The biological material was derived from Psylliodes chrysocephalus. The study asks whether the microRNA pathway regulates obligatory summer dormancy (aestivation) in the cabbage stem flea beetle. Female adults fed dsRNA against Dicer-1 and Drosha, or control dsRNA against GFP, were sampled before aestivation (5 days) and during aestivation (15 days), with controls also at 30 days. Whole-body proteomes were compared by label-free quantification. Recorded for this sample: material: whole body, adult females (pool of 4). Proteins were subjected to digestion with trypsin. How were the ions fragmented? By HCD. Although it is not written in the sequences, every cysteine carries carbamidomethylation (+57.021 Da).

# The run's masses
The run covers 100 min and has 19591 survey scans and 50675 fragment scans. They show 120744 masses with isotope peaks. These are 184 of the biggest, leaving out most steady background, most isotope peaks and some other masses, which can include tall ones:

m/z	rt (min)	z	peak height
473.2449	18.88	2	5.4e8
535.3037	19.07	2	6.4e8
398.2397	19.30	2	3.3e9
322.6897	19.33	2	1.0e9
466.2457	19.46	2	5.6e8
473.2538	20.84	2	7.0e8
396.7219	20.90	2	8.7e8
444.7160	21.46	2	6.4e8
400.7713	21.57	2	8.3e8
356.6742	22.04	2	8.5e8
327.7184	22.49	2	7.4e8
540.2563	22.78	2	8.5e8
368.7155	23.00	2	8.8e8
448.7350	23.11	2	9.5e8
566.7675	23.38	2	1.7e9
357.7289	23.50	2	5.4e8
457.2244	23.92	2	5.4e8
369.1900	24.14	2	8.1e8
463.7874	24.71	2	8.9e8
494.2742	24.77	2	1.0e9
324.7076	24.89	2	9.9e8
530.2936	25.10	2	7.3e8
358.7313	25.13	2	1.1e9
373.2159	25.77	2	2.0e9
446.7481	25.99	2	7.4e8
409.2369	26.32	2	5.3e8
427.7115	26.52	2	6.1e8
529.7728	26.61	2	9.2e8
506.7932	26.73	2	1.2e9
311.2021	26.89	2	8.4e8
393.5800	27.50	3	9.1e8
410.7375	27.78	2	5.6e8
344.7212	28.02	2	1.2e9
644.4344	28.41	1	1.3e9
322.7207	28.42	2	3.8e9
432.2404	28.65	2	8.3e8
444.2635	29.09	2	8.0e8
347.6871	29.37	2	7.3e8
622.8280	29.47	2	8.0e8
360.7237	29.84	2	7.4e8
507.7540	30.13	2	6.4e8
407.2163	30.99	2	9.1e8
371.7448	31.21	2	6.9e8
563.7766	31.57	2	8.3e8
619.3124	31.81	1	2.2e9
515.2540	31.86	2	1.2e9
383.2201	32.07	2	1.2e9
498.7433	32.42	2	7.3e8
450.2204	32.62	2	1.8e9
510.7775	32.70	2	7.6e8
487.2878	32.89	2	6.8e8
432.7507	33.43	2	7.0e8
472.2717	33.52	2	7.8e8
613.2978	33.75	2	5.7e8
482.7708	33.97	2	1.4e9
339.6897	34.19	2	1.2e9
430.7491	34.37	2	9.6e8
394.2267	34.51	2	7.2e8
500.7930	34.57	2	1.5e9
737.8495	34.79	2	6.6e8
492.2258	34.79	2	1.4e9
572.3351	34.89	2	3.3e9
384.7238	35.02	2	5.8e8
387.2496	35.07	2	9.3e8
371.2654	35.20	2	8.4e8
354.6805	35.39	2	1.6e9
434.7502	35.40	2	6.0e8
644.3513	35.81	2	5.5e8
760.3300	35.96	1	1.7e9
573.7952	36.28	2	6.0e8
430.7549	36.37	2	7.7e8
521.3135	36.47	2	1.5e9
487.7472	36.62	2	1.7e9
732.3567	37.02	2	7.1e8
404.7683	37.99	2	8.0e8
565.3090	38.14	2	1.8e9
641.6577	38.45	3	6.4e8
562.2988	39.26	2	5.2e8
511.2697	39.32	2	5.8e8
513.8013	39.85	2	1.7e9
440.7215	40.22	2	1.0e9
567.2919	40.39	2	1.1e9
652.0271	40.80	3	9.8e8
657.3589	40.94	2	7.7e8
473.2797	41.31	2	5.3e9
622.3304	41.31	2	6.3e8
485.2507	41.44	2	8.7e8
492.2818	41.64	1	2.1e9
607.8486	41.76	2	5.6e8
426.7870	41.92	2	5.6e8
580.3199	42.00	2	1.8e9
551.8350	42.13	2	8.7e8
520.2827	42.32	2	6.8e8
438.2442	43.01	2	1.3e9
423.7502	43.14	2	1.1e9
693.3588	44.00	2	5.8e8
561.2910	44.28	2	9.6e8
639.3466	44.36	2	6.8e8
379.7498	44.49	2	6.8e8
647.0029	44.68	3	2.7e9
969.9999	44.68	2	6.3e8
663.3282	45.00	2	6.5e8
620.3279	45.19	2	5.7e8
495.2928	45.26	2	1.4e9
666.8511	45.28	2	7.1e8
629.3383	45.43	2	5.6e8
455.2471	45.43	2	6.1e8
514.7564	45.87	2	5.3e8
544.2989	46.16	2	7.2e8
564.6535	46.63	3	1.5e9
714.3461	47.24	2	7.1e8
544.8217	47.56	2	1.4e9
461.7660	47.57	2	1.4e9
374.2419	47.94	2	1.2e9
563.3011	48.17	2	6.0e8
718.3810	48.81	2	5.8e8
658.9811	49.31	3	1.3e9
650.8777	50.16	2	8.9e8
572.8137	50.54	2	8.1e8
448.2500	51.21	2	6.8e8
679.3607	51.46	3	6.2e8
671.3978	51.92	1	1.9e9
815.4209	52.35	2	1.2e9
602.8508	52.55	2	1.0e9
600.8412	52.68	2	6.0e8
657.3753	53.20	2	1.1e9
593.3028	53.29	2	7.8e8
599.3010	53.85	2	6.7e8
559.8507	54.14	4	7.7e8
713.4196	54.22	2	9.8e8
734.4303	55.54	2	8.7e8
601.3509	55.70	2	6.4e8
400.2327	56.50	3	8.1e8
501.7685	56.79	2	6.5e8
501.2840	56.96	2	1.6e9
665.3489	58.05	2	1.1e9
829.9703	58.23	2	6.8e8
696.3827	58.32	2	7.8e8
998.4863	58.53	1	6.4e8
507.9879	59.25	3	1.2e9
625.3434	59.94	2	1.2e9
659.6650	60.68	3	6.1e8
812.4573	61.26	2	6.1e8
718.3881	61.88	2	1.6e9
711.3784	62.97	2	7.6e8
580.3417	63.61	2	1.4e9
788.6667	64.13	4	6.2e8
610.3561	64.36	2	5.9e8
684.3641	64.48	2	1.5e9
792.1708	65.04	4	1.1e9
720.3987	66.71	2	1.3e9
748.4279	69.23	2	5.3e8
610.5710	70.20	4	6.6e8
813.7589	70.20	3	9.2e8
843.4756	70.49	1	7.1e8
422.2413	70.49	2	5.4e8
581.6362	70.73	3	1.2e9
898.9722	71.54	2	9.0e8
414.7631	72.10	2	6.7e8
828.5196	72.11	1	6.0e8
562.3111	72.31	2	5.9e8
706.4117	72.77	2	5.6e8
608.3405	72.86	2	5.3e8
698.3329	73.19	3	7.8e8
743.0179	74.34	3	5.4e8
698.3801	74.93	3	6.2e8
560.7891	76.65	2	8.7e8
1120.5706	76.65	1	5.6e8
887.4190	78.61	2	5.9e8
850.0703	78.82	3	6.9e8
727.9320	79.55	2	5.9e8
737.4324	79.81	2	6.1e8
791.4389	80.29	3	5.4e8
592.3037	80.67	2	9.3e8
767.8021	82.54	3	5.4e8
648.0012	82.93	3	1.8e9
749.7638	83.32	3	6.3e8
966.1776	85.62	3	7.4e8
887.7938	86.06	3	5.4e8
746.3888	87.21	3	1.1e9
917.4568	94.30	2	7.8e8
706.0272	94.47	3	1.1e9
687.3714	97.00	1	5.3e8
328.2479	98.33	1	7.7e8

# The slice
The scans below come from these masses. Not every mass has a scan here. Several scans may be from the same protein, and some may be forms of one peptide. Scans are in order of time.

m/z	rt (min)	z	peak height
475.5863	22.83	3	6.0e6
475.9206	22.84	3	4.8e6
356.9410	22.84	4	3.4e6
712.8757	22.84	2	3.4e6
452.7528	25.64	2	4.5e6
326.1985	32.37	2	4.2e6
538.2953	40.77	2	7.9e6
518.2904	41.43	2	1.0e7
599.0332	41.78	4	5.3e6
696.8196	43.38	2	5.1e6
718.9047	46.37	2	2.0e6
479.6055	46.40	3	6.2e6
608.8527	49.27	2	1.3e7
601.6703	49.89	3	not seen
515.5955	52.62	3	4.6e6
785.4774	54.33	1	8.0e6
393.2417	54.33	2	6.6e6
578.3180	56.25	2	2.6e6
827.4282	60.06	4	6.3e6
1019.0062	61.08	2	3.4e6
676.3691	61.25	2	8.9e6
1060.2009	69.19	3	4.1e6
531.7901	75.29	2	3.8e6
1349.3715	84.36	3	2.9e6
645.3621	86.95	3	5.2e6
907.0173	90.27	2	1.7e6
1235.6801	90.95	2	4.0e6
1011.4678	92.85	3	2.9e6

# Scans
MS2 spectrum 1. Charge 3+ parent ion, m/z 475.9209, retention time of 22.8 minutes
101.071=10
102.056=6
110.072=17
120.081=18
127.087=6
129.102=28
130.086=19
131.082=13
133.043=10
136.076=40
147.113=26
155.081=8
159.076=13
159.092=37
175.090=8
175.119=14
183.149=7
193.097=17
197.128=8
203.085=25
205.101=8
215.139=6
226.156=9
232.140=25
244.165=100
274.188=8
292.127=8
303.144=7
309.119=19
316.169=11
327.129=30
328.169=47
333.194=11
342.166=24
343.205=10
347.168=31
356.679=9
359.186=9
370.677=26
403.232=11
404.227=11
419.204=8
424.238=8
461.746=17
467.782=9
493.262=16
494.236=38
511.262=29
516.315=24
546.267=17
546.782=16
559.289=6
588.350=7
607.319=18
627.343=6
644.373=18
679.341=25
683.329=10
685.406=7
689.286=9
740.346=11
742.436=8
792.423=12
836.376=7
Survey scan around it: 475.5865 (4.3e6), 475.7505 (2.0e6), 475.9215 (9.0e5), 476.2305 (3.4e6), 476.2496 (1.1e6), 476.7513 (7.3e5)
Possible sequences: {"YRPEHGPLAAWK at M+1": "99%"}
Protein: Large ribosomal subunit protein uL16 (PSYICH_LOCUS15058, A0A9P0GMD6)
Marked peaks:
- y1, 147.113
- y2, 333.194
- y3, 404.227
- y5, 588.350
- y6, 685.406
- y6^2, 343.205
- b4, 546.267
- b5, 683.329
- b5^2, 342.166
- b6, 740.346
- b6^2, 370.677
- b7^2, 419.204
- b9^2, 511.262
- b10^2, 546.782
- y1-H2O, 129.102
- y1-NH3, 130.086
- y2-NH3, 316.169
- b2-NH3, 303.144
- immonium E, 102.056
- immonium H, 110.072
- immonium Y, 136.076
- immonium W, 159.092

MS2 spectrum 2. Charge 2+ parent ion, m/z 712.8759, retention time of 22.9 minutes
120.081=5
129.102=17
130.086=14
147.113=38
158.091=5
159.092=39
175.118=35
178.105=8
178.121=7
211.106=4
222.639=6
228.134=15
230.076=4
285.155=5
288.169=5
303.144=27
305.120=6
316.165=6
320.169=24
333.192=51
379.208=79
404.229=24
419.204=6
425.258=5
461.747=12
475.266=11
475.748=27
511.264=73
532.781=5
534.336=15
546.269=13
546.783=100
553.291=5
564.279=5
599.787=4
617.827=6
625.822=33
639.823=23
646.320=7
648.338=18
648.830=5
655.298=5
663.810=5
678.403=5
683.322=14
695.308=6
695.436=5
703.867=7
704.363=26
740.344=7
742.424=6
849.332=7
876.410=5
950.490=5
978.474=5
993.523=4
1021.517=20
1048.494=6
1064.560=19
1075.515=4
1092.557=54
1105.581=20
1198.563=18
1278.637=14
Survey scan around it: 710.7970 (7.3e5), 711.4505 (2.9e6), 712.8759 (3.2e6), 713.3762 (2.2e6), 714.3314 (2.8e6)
Possible sequences: {"YRPEHGPLAAWK": "99%"}
Protein: Large ribosomal subunit protein uL16 (PSYICH_LOCUS15058, A0A9P0GMD6)
Marked peaks:
- y1, 147.113
- y2, 333.192
- y3, 404.229
- y4, 475.266
- y7, 742.424
- y10, 1105.581
- y10^2, 553.291
- b2, 320.169
- b4, 546.269
- b5, 683.322
- b6, 740.344
- b7^2, 419.204
- b8, 950.490
- b8^2, 475.748
- b9, 1021.517
- b9^2, 511.264
- b10, 1092.557
- b10^2, 546.783
- b11, 1278.637
- b11^2, 639.823
- y1-H2O, 129.102
- y1-NH3, 130.086
- y2-NH3, 316.165
- b2-NH3, 303.144
- a9, 993.523
- a10, 1064.560
- p-H2O^2, 703.867
- p-NH3^2, 704.363
- immonium W, 159.092

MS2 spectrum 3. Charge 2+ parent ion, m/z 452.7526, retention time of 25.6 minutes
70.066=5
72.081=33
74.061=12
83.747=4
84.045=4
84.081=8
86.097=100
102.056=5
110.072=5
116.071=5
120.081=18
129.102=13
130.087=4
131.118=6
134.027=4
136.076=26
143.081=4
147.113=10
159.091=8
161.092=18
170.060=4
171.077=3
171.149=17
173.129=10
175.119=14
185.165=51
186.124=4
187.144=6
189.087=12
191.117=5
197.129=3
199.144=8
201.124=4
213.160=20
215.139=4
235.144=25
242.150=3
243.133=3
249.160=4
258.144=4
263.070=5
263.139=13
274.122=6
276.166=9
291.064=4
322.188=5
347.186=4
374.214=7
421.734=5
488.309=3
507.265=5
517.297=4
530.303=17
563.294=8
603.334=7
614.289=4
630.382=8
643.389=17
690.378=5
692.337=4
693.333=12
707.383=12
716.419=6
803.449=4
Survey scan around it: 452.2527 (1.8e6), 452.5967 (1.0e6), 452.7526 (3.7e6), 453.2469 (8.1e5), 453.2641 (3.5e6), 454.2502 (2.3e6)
Possible sequences: {"TSLDVIEK": "99%"}
Protein: carnitine O-palmitoyltransferase (PSYICH_LOCUS13788, A0A9P0D6D5)
Marked peaks:
- y1, 147.113
- y4, 488.309
- y5, 603.334
- y6, 716.419
- y7, 803.449
- b2, 189.087
- y1-H2O, 129.102
- y1-NH3, 130.087
- y2-H2O, 258.144
- b2-H2O, 171.077
- a1, 74.061
- a2, 161.092
- immonium V, 72.081
- immonium E-H2O, 84.045
- immonium K-NH3, 84.081
- immonium L/I, 86.097
- immonium E, 102.056

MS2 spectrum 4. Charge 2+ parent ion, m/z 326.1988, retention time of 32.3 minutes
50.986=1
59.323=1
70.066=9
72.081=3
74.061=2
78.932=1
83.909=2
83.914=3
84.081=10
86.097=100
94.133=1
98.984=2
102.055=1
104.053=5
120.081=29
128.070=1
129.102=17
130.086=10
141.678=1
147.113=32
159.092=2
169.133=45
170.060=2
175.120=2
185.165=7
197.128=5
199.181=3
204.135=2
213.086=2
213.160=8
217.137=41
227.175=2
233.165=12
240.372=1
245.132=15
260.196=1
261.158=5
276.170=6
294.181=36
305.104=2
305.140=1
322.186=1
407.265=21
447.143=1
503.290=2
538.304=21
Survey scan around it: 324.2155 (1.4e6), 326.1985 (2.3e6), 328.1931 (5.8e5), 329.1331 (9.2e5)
Possible sequences: none found

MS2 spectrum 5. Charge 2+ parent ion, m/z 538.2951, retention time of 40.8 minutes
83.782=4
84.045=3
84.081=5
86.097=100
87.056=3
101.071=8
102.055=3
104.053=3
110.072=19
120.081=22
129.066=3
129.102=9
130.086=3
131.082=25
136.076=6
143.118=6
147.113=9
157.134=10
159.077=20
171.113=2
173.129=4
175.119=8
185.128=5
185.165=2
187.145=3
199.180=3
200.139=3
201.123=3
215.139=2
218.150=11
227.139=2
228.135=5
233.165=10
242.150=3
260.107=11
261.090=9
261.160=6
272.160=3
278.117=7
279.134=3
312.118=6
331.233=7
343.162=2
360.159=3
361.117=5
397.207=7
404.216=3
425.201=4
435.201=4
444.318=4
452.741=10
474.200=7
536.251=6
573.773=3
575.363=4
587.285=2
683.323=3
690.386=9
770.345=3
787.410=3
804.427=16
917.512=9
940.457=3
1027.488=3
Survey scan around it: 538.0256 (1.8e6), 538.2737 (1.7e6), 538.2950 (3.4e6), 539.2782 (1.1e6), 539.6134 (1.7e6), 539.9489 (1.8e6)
Possible sequences: {"SALNDMLIAK": "99%"}
Protein: Coatomer subunit beta (PSYICH_LOCUS3180, A0A9P0CI17)
Marked peaks:
- y1, 147.113
- y2, 218.150
- y3, 331.233
- y4, 444.318
- y5, 575.363
- y6, 690.386
- y7, 804.427
- y8, 917.512
- b2, 159.077
- b3, 272.160
- y1-H2O, 129.102
- y1-NH3, 130.086
- y2-H2O, 200.139
- y2-NH3, 201.123
- a2, 131.082
- LN internal, 228.135
- LND internal, 343.162
- DML internal, 360.159
- NDM internal, 361.117
- LNDM internal, 474.200
- immonium K-NH3, 84.081
- immonium L/I, 86.097
- immonium N, 87.056
- immonium M, 104.053
Further peaks fit a co-eluting peptide: IAGASEKDIVHSGLSFTMER (4+), giving y1 175.119, b2 185.128, b3 242.150, y3 435.201, y4 536.251, y6 770.345, y8 940.457, y9 1027.488

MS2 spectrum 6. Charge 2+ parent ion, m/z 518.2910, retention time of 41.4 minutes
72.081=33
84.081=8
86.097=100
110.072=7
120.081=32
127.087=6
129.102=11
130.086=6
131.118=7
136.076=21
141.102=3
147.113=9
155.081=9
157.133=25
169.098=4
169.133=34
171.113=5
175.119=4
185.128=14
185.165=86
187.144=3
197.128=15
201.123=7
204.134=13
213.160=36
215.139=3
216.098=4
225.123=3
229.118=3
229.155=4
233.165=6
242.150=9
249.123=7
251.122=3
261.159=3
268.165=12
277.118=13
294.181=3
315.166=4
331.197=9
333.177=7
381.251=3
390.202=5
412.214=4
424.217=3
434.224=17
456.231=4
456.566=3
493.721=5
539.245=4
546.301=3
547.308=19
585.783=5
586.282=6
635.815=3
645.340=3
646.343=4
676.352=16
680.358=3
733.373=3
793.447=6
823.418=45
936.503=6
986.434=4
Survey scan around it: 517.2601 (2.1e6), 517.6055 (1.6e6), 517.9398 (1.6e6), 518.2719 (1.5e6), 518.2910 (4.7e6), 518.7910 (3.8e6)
Possible sequences: {"VLFEITEGK": "99%"}
Protein: Charged multivesicular body protein 3 (PSYICH_LOCUS15531, A0A9P0GL09)
Marked peaks:
- y1, 147.113
- y2, 204.134
- y3, 333.177
- y4, 434.224
- y5, 547.308
- y6, 676.352
- y7, 823.418
- y7^2, 412.214
- y8, 936.503
- b2, 213.160
- y1-H2O, 129.102
- y1-NH3, 130.086
- y3-H2O, 315.166
- a2, 185.165
- IT-CO internal, 187.144
- IT-H2O internal, 197.128
- IT internal, 215.139
- LF-CO internal, 233.165
- FE-CO internal, 249.123
- LF internal, 261.159
- FE internal, 277.118
- LFE internal, 390.202
- immonium V, 72.081
- immonium K-NH3, 84.081
- immonium L/I, 86.097
- immonium F, 120.081
Further peaks fit a co-eluting peptide: IAPVALYFHDNYK (3+), giving b2 185.128, b4 381.251, y3 424.217, y4 539.245, y7 986.434

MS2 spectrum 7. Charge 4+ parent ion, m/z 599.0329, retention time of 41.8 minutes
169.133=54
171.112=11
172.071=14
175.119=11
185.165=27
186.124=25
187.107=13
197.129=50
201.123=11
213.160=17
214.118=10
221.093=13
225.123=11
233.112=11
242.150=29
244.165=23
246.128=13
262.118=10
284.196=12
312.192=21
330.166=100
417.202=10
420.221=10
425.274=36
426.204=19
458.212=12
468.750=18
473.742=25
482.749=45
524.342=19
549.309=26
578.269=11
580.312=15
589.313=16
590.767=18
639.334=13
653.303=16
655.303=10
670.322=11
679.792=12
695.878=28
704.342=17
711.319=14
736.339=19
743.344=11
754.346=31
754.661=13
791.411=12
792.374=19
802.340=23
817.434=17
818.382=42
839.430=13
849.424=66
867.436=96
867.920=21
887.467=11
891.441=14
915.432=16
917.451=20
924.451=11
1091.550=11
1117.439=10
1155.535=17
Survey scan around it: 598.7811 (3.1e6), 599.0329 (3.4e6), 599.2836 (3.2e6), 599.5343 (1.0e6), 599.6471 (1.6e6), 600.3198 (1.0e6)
Possible sequences: {"NGDVCISILHEPGDDKFGYEK": "90%"}
Protein: E2 ubiquitin-conjugating enzyme (PSYICH_LOCUS8552, A0A9P0GG10)
Marked peaks:
- y10, 1155.535
- y10^2, 578.269
- y12^2, 711.319
- y15^2, 867.920
- b2, 172.071
- b14^2, 754.346

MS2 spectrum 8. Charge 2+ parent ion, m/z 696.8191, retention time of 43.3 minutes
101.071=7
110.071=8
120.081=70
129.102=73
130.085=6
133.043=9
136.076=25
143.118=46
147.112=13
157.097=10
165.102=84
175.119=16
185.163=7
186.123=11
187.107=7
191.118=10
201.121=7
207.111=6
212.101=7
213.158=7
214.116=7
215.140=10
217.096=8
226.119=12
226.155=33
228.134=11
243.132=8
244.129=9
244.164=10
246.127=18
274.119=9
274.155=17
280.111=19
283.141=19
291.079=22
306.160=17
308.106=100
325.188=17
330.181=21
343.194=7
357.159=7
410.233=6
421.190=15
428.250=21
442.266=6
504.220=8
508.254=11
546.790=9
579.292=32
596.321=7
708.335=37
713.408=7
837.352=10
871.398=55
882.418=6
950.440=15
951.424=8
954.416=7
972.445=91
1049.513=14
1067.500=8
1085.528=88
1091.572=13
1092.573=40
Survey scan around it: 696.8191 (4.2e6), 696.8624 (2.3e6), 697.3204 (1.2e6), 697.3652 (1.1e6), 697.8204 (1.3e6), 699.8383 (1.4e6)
Possible sequences: {"FCLTYEATMTR": "99%"}
Protein: carnitine O-palmitoyltransferase (PSYICH_LOCUS13788, A0A9P0D6D5)
Marked peaks:
- y1, 175.119
- y4, 508.254
- y5, 579.292
- y6, 708.335
- y7, 871.398
- y8, 972.445
- y9, 1085.528
- b2, 308.106
- b3, 421.190
- a2, 280.111
- LT internal, 215.140
- CL-CO internal, 246.127
- CL internal, 274.119
- immonium F, 120.081
- immonium C(cam), 133.043
- immonium Y, 136.076

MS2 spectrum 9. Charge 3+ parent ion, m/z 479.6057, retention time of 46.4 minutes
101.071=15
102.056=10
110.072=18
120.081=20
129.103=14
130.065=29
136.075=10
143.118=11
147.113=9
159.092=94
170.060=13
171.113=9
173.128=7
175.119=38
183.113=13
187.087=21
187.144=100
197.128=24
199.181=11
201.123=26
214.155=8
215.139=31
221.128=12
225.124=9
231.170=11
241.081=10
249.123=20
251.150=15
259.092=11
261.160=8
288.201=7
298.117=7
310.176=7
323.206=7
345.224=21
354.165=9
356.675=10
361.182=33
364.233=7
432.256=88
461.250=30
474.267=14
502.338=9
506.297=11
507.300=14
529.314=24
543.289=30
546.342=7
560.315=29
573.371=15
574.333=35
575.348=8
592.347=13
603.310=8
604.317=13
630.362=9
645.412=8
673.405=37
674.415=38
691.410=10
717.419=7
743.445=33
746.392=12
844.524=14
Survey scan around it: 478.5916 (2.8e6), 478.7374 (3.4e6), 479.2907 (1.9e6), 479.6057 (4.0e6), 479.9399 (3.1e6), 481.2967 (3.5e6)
Possible sequences: {"EVLHLVWQSGIR": "99%"}
Protein: carnitine O-palmitoyltransferase (PSYICH_LOCUS13788, A0A9P0D6D5)
Marked peaks:
- y1, 175.119
- y2, 288.201
- y3, 345.224
- y4, 432.256
- y5, 560.315
- y6, 746.392
- b5, 592.347
- b6, 691.410
- y5-NH3, 543.289
- b4-H2O, 461.250
- b5-H2O, 574.333
- b6-H2O, 673.405
- a1, 102.056
- a2, 201.123
- LHL internal, 364.233
- immonium Q, 101.071
- immonium H, 110.072
- immonium W, 159.092

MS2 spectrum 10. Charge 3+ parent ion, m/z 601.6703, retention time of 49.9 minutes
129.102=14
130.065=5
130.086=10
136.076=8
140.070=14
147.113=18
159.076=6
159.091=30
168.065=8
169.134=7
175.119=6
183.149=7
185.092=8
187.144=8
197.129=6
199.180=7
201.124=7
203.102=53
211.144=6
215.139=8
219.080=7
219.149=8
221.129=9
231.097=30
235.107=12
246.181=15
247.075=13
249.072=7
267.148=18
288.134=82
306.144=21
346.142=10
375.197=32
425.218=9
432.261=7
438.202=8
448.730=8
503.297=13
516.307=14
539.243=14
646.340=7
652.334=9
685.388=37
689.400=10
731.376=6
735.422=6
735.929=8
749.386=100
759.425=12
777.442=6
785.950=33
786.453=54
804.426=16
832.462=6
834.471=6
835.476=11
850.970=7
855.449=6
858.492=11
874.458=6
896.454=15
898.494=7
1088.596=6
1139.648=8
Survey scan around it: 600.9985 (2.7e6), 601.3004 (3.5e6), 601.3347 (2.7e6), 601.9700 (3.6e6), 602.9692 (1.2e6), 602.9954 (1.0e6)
Possible sequences: {"TETLRPLSVDSVAWVK at M+2": "99%"}
Protein: carnitine O-palmitoyltransferase (PSYICH_LOCUS13788, A0A9P0D6D5)
Marked peaks:
- y1, 147.113
- y2, 246.181
- y3, 432.261
- y4, 503.297
- y6, 689.400
- y7, 804.426
- y13^2, 735.422
- y14^2, 785.950
- b2, 231.097
- b8, 898.494
- y1-H2O, 129.102
- y1-NH3, 130.086
- y14-NH3^2, 777.442
- a2, 203.102
- immonium W, 159.091
- y13^2 iso1, 735.929
- y14^2 iso1, 786.453

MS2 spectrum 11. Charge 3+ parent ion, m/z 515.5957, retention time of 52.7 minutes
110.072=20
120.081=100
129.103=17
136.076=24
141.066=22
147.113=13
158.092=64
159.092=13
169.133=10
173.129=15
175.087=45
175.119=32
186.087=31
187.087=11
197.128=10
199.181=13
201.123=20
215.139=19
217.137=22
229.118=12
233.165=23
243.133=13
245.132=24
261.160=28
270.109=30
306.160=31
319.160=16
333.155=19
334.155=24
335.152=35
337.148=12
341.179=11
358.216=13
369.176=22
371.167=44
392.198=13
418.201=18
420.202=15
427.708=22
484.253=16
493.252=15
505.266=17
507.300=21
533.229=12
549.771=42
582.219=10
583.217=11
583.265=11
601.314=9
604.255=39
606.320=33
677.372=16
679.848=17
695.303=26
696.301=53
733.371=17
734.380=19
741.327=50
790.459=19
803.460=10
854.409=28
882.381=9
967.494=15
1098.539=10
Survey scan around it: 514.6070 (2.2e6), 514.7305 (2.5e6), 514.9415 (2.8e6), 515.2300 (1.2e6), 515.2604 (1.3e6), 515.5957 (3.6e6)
Possible sequences: {"NAFLMLLHADQDR at M+1": "99%"}
Protein: Coatomer subunit beta (PSYICH_LOCUS3180, A0A9P0CI17)
Marked peaks:
- y1, 175.119
- y3, 418.201
- y4, 533.229
- y6, 741.327
- y6^2, 371.167
- y7, 854.409
- y7^2, 427.708
- y8, 967.494
- y8^2, 484.253
- y9, 1098.539
- y9^2, 549.771
- y10^2, 606.320
- y11^2, 679.848
- b2, 186.087
- b3, 333.155
- a2, 158.092
- LM-CO internal, 217.137
- FL-CO internal, 233.165
- LM internal, 245.132
- FL internal, 261.160
- LML internal, 358.216
- FLM internal, 392.198
- immonium H, 110.072
- immonium F, 120.081

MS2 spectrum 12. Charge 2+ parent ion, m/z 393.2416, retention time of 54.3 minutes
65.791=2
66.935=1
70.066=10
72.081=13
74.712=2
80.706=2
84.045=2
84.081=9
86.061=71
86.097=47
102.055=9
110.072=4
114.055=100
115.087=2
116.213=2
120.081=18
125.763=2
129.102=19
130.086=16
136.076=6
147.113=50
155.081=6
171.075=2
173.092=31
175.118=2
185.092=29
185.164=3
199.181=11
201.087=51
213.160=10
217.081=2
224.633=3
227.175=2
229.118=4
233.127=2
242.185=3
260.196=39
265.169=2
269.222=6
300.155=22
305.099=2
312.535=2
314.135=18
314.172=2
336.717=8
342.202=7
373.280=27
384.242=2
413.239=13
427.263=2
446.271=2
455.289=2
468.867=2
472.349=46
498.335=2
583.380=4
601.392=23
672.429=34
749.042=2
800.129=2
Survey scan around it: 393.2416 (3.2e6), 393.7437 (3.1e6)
Possible sequences: {"(+42.01)-AAEVLLK": "99%"}
Protein: ABC transporter domain-containing protein (PSYICH_LOCUS3900, A0A9P0CNL7)
Marked peaks:
- y1, 147.113
- y2, 260.196
- y3, 373.280
- y4, 472.349
- y5, 601.392
- y6, 672.429
- y6^2, 336.717
- b1, 114.055
- b2, 185.092
- b3, 314.135
- y1-H2O, 129.102
- y1-NH3, 130.086
- y2-H2O, 242.185
- y5-H2O, 583.380
- a1, 86.061
- AE-CO internal, 173.092
- VL-CO internal, 185.164
- LL-CO internal, 199.181
- AE internal, 201.087
- VL internal, 213.160
- LL internal, 227.175
- EV internal, 229.118
- AEV internal, 300.155
- EVL internal, 342.202
- AEVL internal, 413.239
- EVLL internal, 455.289
- immonium V, 72.081
- immonium E-H2O, 84.045
- immonium K-NH3, 84.081
- immonium L/I, 86.097
- immonium E, 102.055

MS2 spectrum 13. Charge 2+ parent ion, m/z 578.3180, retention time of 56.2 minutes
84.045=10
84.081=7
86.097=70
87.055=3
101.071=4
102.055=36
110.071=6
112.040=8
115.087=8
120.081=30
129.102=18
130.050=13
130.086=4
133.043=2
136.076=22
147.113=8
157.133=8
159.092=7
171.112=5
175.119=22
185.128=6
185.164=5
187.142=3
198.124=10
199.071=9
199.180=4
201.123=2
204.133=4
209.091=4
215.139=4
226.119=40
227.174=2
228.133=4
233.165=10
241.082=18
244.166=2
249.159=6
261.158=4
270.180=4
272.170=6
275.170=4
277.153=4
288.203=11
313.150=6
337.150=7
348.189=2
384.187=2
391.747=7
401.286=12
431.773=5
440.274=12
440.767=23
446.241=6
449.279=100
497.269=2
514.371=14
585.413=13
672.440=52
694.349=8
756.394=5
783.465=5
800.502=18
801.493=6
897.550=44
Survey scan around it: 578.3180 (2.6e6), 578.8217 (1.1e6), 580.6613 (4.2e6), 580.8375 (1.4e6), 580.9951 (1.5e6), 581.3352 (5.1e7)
Possible sequences: {"(+42.01)-SEPQSALLLR": "90%"}
Protein: E2 ubiquitin-conjugating enzyme (PSYICH_LOCUS8552, A0A9P0GG10)
Marked peaks:
- y1, 175.119
- y2, 288.203
- y3, 401.286
- y4, 514.371
- y5, 585.413
- y6, 672.440
- y7, 800.502
- y8, 897.550
- y8^2, 449.279
- b1, 130.050
- y7-NH3, 783.465
- y7-H2O^2, 391.747
- y8-H2O^2, 440.274
- y8-NH3^2, 440.767
- b2-H2O, 241.082
- a1, 102.055
- AL-CO internal, 157.133
- AL internal, 185.128
- PQ-CO internal, 198.124
- LL-CO internal, 199.180
- PQ internal, 226.119
- LL internal, 227.174
- PQS internal, 313.150
- PQSA internal, 384.187
- PQSAL internal, 497.269
- immonium E-H2O, 84.045
- immonium L/I, 86.097
- immonium Q, 101.071

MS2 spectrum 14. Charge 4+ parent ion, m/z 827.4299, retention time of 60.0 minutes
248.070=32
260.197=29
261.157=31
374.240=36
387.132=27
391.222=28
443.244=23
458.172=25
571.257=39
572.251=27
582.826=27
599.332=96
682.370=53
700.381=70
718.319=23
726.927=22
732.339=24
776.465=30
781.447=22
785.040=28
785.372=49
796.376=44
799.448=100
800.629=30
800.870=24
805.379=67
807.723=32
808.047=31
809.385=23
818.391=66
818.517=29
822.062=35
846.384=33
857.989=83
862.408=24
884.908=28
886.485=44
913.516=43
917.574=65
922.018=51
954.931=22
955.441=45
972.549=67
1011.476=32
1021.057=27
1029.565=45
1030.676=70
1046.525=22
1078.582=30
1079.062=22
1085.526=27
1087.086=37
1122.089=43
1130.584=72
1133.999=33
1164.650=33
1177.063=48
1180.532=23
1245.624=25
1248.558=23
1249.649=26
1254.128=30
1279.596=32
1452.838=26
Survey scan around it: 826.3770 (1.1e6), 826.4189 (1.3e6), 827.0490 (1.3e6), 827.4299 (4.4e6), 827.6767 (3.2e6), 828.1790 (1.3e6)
Possible sequences: {"KWQGVTVSCSDNTQYVADHVIVTTSLGVLK at M+1": "99%"}
Protein: Amine oxidase domain-containing protein (PSYICH_LOCUS12504, A0A9P0D8A2)
Marked peaks:
- y2, 260.197
- y9, 917.574
- y14, 1452.838
- y14^2, 726.927
- y15^2, 776.465
- y16^2, 857.989
- y17^2, 922.018
- y18^2, 972.549
- y19^2, 1029.565
- y20^2, 1087.086
- y21^2, 1130.584
- y23^2, 1254.128
- b3, 443.244
- b5, 599.332
- b6, 700.381
- b7, 799.448
- b8, 886.485
- b9, 1046.525
- b11, 1248.558
- b13^2, 732.339
- b14^2, 796.376
- y17-NH3^2, 913.516
- y19-NH3^2, 1021.057
- y20-NH3^2, 1078.582
- y21-NH3^2, 1122.089
- y23-NH3^2, 1245.624
- b6-H2O, 682.370
- b7-H2O, 781.447
- b7-H2O^2, 391.222
- SC internal, 248.070

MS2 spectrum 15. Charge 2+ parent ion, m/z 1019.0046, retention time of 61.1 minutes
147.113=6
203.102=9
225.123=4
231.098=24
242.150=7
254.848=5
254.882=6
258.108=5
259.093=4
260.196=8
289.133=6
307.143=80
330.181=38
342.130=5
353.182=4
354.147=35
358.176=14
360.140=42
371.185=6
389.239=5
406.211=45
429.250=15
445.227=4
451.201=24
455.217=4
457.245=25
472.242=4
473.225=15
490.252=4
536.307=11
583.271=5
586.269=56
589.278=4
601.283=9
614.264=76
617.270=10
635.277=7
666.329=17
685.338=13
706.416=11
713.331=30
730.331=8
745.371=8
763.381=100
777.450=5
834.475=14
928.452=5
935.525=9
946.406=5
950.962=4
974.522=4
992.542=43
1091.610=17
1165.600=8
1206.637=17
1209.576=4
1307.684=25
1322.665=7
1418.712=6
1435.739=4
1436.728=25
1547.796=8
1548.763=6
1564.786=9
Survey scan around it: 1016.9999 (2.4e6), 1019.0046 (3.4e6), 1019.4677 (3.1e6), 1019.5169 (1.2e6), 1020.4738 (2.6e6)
Possible sequences: {"TEEIEIEVSDINFEELK": "25%", "TEEEIIEVSDINFEELK": "10%"}
The peaks leave doubt about the order of one residue pair.
Marked peaks (top candidate):
- y1, 147.113
- y2, 260.196
- y3, 389.239
- y12, 1435.739
- y13, 1564.786
- b2, 231.098
- b3, 360.140
- b4, 473.225
- y12-NH3, 1418.712
- b3-H2O, 342.130
- b4-H2O, 455.217
- a2, 203.102
- a4, 445.227

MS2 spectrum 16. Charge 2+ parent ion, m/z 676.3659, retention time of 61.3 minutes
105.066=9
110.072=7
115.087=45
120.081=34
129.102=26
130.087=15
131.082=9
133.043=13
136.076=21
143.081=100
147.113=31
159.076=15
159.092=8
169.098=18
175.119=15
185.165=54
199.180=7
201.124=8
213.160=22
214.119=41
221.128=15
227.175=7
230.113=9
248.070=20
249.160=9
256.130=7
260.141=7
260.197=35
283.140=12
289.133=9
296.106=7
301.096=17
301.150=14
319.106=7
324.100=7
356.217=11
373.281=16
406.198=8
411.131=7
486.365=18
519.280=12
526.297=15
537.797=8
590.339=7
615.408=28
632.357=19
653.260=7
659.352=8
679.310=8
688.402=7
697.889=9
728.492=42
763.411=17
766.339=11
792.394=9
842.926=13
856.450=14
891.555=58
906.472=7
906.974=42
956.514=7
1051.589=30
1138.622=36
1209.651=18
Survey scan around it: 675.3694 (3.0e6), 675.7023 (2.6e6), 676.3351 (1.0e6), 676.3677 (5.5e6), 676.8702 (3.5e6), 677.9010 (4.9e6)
Possible sequences: {"AAASCYIELIIK": "99%"}
Protein: Coatomer subunit beta (PSYICH_LOCUS3180, A0A9P0CI17)
Marked peaks:
- y1, 147.113
- y2, 260.197
- y3, 373.281
- y4, 486.365
- y5, 615.408
- y6, 728.492
- y7, 891.555
- y8, 1051.589
- y8^2, 526.297
- y9, 1138.622
- y10, 1209.651
- b2, 143.081
- b3, 214.119
- b4, 301.150
- y1-H2O, 129.102
- y1-NH3, 130.087
- b4-H2O, 283.140
- a2, 115.087
- AS-CO internal, 131.082
- AS internal, 159.076
- LI-CO internal, 199.180
- LI internal, 227.175
- AAS internal, 230.113
- SC internal, 248.070
- CY-CO internal, 296.106
- ASC-H2O internal, 301.096
- ASC internal, 319.106
- CY internal, 324.100
- IEL internal, 356.217
- YIE internal, 406.198
- SCY internal, 411.131
- YIEL internal, 519.280
- immonium C(cam), 133.043
- immonium Y, 136.076

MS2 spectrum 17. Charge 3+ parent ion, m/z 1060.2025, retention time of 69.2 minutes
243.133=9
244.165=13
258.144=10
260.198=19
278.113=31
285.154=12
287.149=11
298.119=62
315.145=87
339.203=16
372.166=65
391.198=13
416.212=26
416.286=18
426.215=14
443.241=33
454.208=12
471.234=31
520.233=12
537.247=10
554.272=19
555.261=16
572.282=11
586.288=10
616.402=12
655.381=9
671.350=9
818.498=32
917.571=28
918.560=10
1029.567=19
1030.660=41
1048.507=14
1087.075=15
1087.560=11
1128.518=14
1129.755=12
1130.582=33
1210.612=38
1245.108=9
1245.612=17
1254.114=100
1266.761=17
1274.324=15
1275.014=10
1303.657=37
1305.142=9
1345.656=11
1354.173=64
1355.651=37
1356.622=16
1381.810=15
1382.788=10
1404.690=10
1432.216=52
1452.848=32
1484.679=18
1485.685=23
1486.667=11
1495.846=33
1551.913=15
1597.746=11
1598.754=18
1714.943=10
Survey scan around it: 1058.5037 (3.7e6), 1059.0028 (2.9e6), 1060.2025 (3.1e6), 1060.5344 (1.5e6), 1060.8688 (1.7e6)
Possible sequences: {"WQGVTVSCSDNTQYVADHVIVTTSLGVLK at M+1": "99%"}
Protein: Amine oxidase domain-containing protein (PSYICH_LOCUS12504, A0A9P0D8A2)
Marked peaks:
- y2, 260.198
- y4, 416.286
- y6, 616.402
- y8, 818.498
- y9, 917.571
- y10, 1030.660
- y12, 1266.761
- y13, 1381.810
- y14, 1452.848
- y15, 1551.913
- y16, 1714.943
- y19^2, 1029.567
- y20^2, 1087.075
- y21^2, 1130.582
- y22^2, 1210.612
- y23^2, 1254.114
- y24^2, 1303.657
- y25^2, 1354.173
- y27^2, 1432.216
- b2, 315.145
- b3, 372.166
- b4, 471.234
- b5, 572.282
- b6, 671.350
- y23-H2O^2, 1245.108
- y23-NH3^2, 1245.612
- y25-NH3^2, 1345.656
- b2-NH3, 298.119
- b4-NH3, 454.208
- b5-H2O, 554.272
- b5-NH3, 555.261
- a2, 287.149
- a4, 443.241
- GVT internal, 258.144
- QGV internal, 285.154
- QYV internal, 391.198

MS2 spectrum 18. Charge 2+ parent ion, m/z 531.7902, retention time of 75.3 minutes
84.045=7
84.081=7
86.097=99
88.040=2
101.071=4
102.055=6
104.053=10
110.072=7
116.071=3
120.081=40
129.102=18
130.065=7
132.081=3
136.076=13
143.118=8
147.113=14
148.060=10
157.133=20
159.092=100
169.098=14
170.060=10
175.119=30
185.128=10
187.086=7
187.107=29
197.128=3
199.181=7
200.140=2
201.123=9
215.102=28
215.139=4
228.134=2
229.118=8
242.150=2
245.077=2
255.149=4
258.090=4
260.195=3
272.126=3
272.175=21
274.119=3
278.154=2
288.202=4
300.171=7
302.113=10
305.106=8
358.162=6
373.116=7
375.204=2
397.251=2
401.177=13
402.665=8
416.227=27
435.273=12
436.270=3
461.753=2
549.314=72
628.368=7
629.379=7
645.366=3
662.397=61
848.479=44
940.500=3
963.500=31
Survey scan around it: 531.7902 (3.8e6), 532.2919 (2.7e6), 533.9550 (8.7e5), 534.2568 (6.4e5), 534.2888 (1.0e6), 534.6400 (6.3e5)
Possible sequences: {"VDWLNFLR": "99%"}
Protein: Uncharacterized protein (PSYICH_LOCUS12001, A0A9P0D0J7)
Marked peaks:
- y1, 175.119
- y2, 288.202
- y3, 435.273
- y4, 549.314
- y5, 662.397
- y6, 848.479
- y7, 963.500
- b2, 215.102
- b3, 401.177
- y5-NH3, 645.366
- y6-NH3^2, 416.227
- a2, 187.107
- LN-CO internal, 200.140
- LN internal, 228.134
- WL-CO internal, 272.175
- DW-CO internal, 274.119
- WL internal, 300.171
- DW internal, 302.113
- LNF internal, 375.204
- immonium L/I, 86.097
- immonium D, 88.040
- immonium F, 120.081
- immonium W, 159.092

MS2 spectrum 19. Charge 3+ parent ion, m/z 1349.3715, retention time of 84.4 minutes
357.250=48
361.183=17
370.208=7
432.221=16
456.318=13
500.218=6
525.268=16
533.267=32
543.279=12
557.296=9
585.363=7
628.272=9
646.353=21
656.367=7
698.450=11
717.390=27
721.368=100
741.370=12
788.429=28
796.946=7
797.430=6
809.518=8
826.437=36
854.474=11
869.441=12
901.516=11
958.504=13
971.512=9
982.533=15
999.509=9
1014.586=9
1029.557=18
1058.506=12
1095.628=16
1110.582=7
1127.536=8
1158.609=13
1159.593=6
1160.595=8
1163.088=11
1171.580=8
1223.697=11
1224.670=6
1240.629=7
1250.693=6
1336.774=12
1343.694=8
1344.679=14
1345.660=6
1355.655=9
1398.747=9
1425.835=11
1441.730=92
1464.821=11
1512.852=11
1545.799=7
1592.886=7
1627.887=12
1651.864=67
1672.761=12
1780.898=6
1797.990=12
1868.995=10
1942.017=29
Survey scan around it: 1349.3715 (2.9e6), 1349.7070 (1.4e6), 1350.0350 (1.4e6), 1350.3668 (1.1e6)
Possible sequences: {"ILKPCEIQIQLQQILDDESEPLPGEEQLAALTAGER at M+1": "99%"}
Protein: carnitine O-palmitoyltransferase (PSYICH_LOCUS13788, A0A9P0D6D5)
Marked peaks:
- y3, 361.183
- y4, 432.221
- y5, 533.267
- y6, 646.353
- y7, 717.390
- y8, 788.429
- y9, 901.516
- y11, 1158.609
- y13, 1344.679
- y14, 1441.730
- y14^2, 721.368
- y16, 1651.864
- y16^2, 826.437
- y17, 1780.898
- b7, 854.474
- b8, 982.533
- b9, 1095.628
- b10, 1223.697
- b11, 1336.774
- b12, 1464.821
- b13, 1592.886
- b13^2, 796.946
- QIQ internal, 370.208
- PCEI internal, 500.218
- PCEIQ internal, 628.272

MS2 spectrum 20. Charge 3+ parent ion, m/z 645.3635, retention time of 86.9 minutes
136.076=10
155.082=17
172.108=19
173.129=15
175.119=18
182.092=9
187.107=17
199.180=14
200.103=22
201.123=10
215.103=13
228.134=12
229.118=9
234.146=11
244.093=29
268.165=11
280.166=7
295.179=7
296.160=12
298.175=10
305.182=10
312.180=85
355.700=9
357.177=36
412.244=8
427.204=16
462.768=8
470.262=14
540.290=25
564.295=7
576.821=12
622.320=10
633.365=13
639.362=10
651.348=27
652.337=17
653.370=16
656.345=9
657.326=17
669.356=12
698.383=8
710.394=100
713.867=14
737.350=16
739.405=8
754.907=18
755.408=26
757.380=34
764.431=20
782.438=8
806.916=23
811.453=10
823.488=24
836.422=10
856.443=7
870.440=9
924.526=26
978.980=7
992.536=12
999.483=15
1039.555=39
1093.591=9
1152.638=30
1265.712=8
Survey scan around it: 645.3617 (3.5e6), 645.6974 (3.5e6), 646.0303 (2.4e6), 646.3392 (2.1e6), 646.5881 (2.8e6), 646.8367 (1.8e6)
Possible sequences: {"QAIINEILDTLGLLDHR": "99%"}
Protein: ABC transporter domain-containing protein (PSYICH_LOCUS3900, A0A9P0CNL7)
Marked peaks:
- y1, 175.119
- y2, 312.180
- y3, 427.204
- y4, 540.290
- y5, 653.370
- y6, 710.394
- y6^2, 355.700
- y7, 823.488
- y7^2, 412.244
- y8, 924.526
- y8^2, 462.768
- y9, 1039.555
- y10, 1152.638
- y10^2, 576.821
- y11, 1265.712
- y11^2, 633.365
- y13^2, 754.907
- y14^2, 811.453
- b2, 200.103
- b6, 669.356
- b7, 782.438
- b2-H2O, 182.092
- b3-H2O, 295.179
- b3-NH3, 296.160
- b6-H2O, 651.348
- b6-NH3, 652.337
- b7-H2O, 764.431
- b9-H2O, 992.536
- b10-H2O, 1093.591
- a2, 172.108
- p-H2O^3, 639.362
- LD-CO internal, 201.123
- IN internal, 228.134
- LD internal, 229.118
- NE internal, 244.093
- INE internal, 357.177
- IINE internal, 470.262
- y13^2 iso1, 755.408
Further peaks fit a co-eluting peptide: VDPSIIGGMVVSIADKYVDMSVASK (4+), giving b2 215.103, y2 234.146, y3 305.182, y6 622.320, y7 737.350, y8 836.422, b9 870.440, y9 999.483

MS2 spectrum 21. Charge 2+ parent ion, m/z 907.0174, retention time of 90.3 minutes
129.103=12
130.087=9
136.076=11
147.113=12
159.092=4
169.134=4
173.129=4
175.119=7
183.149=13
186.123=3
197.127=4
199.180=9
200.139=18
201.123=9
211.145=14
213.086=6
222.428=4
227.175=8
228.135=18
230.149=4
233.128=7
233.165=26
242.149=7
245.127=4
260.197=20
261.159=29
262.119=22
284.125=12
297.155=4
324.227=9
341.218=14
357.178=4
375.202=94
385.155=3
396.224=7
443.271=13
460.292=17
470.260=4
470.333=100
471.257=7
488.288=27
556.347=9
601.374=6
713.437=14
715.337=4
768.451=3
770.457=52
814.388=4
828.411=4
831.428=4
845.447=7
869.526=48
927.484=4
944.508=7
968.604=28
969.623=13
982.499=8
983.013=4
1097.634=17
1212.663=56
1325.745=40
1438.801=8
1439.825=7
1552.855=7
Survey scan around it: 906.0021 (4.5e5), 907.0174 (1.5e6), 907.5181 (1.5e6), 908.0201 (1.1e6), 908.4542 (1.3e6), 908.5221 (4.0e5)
Possible sequences: {"IFNLLDEVVGGWPILK": "99%"}
Protein: Uncharacterized protein (PSYICH_LOCUS12001, A0A9P0D0J7)
Marked peaks:
- y1, 147.113
- y2, 260.197
- y4, 470.333
- y6, 713.437
- y7, 770.457
- y8, 869.526
- y9, 968.604
- y10, 1097.634
- y11, 1212.663
- y12, 1325.745
- b2, 261.159
- b3, 375.202
- b4, 488.288
- b5, 601.374
- b7, 845.447
- b8, 944.508
- y1-H2O, 129.103
- y1-NH3, 130.087
- b4-NH3, 471.257
- b7-NH3, 828.411
- b8-NH3, 927.484
- a2, 233.165
- a4, 460.292
- PI-CO internal, 183.149
- LL-CO internal, 199.180
- NL-CO internal, 200.139
- PI internal, 211.145
- LL internal, 227.175
- NL internal, 228.135
- FN internal, 262.119
- PIL internal, 324.227
- NLL internal, 341.218
- immonium W, 159.092

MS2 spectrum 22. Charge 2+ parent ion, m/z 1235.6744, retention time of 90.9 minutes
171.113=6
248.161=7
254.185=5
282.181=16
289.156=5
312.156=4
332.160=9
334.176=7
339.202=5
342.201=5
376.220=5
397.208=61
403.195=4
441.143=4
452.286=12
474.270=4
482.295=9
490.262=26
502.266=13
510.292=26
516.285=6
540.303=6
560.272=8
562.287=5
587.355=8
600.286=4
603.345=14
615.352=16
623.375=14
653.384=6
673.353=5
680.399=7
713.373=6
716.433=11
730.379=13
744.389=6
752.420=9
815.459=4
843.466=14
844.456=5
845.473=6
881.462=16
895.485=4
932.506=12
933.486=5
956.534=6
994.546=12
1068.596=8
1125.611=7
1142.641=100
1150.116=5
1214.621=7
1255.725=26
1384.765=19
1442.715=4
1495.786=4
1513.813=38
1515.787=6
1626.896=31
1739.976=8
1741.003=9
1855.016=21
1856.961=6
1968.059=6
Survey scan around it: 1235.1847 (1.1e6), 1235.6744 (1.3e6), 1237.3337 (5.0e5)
Possible sequences: no reliable match

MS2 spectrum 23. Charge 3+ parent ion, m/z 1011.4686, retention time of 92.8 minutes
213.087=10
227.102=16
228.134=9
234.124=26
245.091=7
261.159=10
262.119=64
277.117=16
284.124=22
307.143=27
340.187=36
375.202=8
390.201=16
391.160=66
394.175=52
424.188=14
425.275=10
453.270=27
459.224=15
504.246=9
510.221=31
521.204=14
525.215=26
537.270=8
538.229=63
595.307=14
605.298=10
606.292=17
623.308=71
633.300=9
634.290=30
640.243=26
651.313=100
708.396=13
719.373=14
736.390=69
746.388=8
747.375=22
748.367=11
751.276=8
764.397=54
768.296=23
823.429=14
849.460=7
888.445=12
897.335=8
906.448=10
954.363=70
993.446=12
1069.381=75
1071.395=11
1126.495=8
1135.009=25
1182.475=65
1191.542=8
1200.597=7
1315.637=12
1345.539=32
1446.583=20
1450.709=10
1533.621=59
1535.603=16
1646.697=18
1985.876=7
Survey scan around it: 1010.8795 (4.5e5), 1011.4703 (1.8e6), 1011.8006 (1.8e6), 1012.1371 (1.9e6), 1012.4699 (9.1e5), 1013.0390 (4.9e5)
Possible sequences: {"NFEFLIPDAPELISTYLDGEQDMSCK": "99%"}
Protein: Coatomer subunit beta (PSYICH_LOCUS3180, A0A9P0CI17)
Marked peaks:
- y2, 307.143
- y3, 394.175
- y4, 525.215
- y5, 640.243
- y6, 768.296
- y7, 897.335
- y8, 954.363
- y9, 1069.381
- y10, 1182.475
- y11, 1345.539
- y12, 1446.583
- y13, 1533.621
- y14, 1646.697
- y17, 1985.876
- y17^2, 993.446
- y20^2, 1135.009
- y21^2, 1191.542
- b2, 262.119
- b3, 391.160
- b4, 538.229
- b5, 651.313
- b6, 764.397
- y6-NH3, 751.276
- y20-NH3^2, 1126.495
- b2-NH3, 245.091
- b4-NH3, 521.204
- b5-H2O, 633.300
- b5-NH3, 634.290
- b6-H2O, 746.388
- b6-NH3, 747.375
- a2, 234.124
- PD internal, 213.087
- PE internal, 227.102
- FL internal, 261.159
- FE internal, 277.117
- PDA internal, 284.124
- PEL internal, 340.187
- EFL internal, 390.201
- FEF internal, 424.188
- PELI internal, 453.270
- PDAPE internal, 510.221
- FEFL internal, 537.270

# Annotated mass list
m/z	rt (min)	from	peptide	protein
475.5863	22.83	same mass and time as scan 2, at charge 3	YRPEHGPLAAWK	Large ribosomal subunit protein uL16 (A0A9P0GMD6)
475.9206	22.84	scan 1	YRPEHGPLAAWK at M+1	Large ribosomal subunit protein uL16 (A0A9P0GMD6)
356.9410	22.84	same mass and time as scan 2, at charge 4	YRPEHGPLAAWK	Large ribosomal subunit protein uL16 (A0A9P0GMD6)
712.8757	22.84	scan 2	YRPEHGPLAAWK	Large ribosomal subunit protein uL16 (A0A9P0GMD6)
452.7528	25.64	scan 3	TSLDVIEK	carnitine O-palmitoyltransferase (A0A9P0D6D5)
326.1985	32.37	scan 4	unlabelled	-
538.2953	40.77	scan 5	SALNDMLIAK	Coatomer subunit beta (A0A9P0CI17)
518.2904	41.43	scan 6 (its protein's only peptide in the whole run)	VLFEITEGK	Charged multivesicular body protein 3 (A0A9P0GL09) (rests on one peptide)
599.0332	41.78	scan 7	NGDVCISILHEPGDDKFGYEK	E2 ubiquitin-conjugating enzyme (A0A9P0GG10)
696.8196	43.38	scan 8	FCLTYEATMTR	carnitine O-palmitoyltransferase (A0A9P0D6D5)
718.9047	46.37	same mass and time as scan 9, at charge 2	EVLHLVWQSGIR	carnitine O-palmitoyltransferase (A0A9P0D6D5)
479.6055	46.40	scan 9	EVLHLVWQSGIR	carnitine O-palmitoyltransferase (A0A9P0D6D5)
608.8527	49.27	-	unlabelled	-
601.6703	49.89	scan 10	TETLRPLSVDSVAWVK at M+2	carnitine O-palmitoyltransferase (A0A9P0D6D5)
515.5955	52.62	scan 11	NAFLMLLHADQDR at M+1	Coatomer subunit beta (A0A9P0CI17)
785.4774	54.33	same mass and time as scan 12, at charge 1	(+42.01)-AAEVLLK	ABC transporter domain-containing protein (A0A9P0CNL7)
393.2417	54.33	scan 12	(+42.01)-AAEVLLK	ABC transporter domain-containing protein (A0A9P0CNL7)
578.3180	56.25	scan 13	(+42.01)-SEPQSALLLR	E2 ubiquitin-conjugating enzyme (A0A9P0GG10)
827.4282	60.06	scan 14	KWQGVTVSCSDNTQYVADHVIVTTSLGVLK at M+1	Amine oxidase domain-containing protein (A0A9P0D8A2)
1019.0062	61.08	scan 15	TEEIEIEVSDINFEELK (only a guess)	-
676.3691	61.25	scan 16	AAASCYIELIIK	Coatomer subunit beta (A0A9P0CI17)
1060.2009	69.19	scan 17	WQGVTVSCSDNTQYVADHVIVTTSLGVLK at M+1	Amine oxidase domain-containing protein (A0A9P0D8A2)
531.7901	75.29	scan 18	VDWLNFLR	Uncharacterized protein (A0A9P0D0J7)
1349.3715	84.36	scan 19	ILKPCEIQIQLQQILDDESEPLPGEEQLAALTAGER at M+1	carnitine O-palmitoyltransferase (A0A9P0D6D5)
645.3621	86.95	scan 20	QAIINEILDTLGLLDHR	ABC transporter domain-containing protein (A0A9P0CNL7)
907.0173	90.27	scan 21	IFNLLDEVVGGWPILK	Uncharacterized protein (A0A9P0D0J7)
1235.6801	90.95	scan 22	unlabelled	-
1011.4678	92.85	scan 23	NFEFLIPDAPELISTYLDGEQDMSCK	Coatomer subunit beta (A0A9P0CI17)

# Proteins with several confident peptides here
- Scans 3, 8, 9, 10 and 19: 5 peptides of carnitine O-palmitoyltransferase (PSYICH_LOCUS13788, A0A9P0D6D5). These scans cover residues 26-37, 351-386, 404-411, 582-592 and 599-614 of its 772 residues.
- Scans 5, 11, 16 and 23: 4 peptides of Coatomer subunit beta (PSYICH_LOCUS3180, A0A9P0CI17). These scans cover residues 166-191, 193-205, 281-292 and 635-644 of its 955 residues.
- Scans 7 and 13: 2 peptides of E2 ubiquitin-conjugating enzyme (PSYICH_LOCUS8552, A0A9P0GG10). These scans cover residues 2-11 and 86-106 of its 169 residues.
- Scans 12 and 20: 2 peptides of ABC transporter domain-containing protein (PSYICH_LOCUS3900, A0A9P0CNL7). These scans cover residues 2-8 and 150-166 of its 670 residues.
- Scans 14 and 17: 2 peptides of Amine oxidase domain-containing protein (PSYICH_LOCUS12504, A0A9P0D8A2). These scans cover residues 246-275 of its 491 residues.
- Scans 18 and 21: 2 peptides of Uncharacterized protein (PSYICH_LOCUS12001, A0A9P0D0J7). These scans cover residues 146-161 and 294-301 of its 722 residues.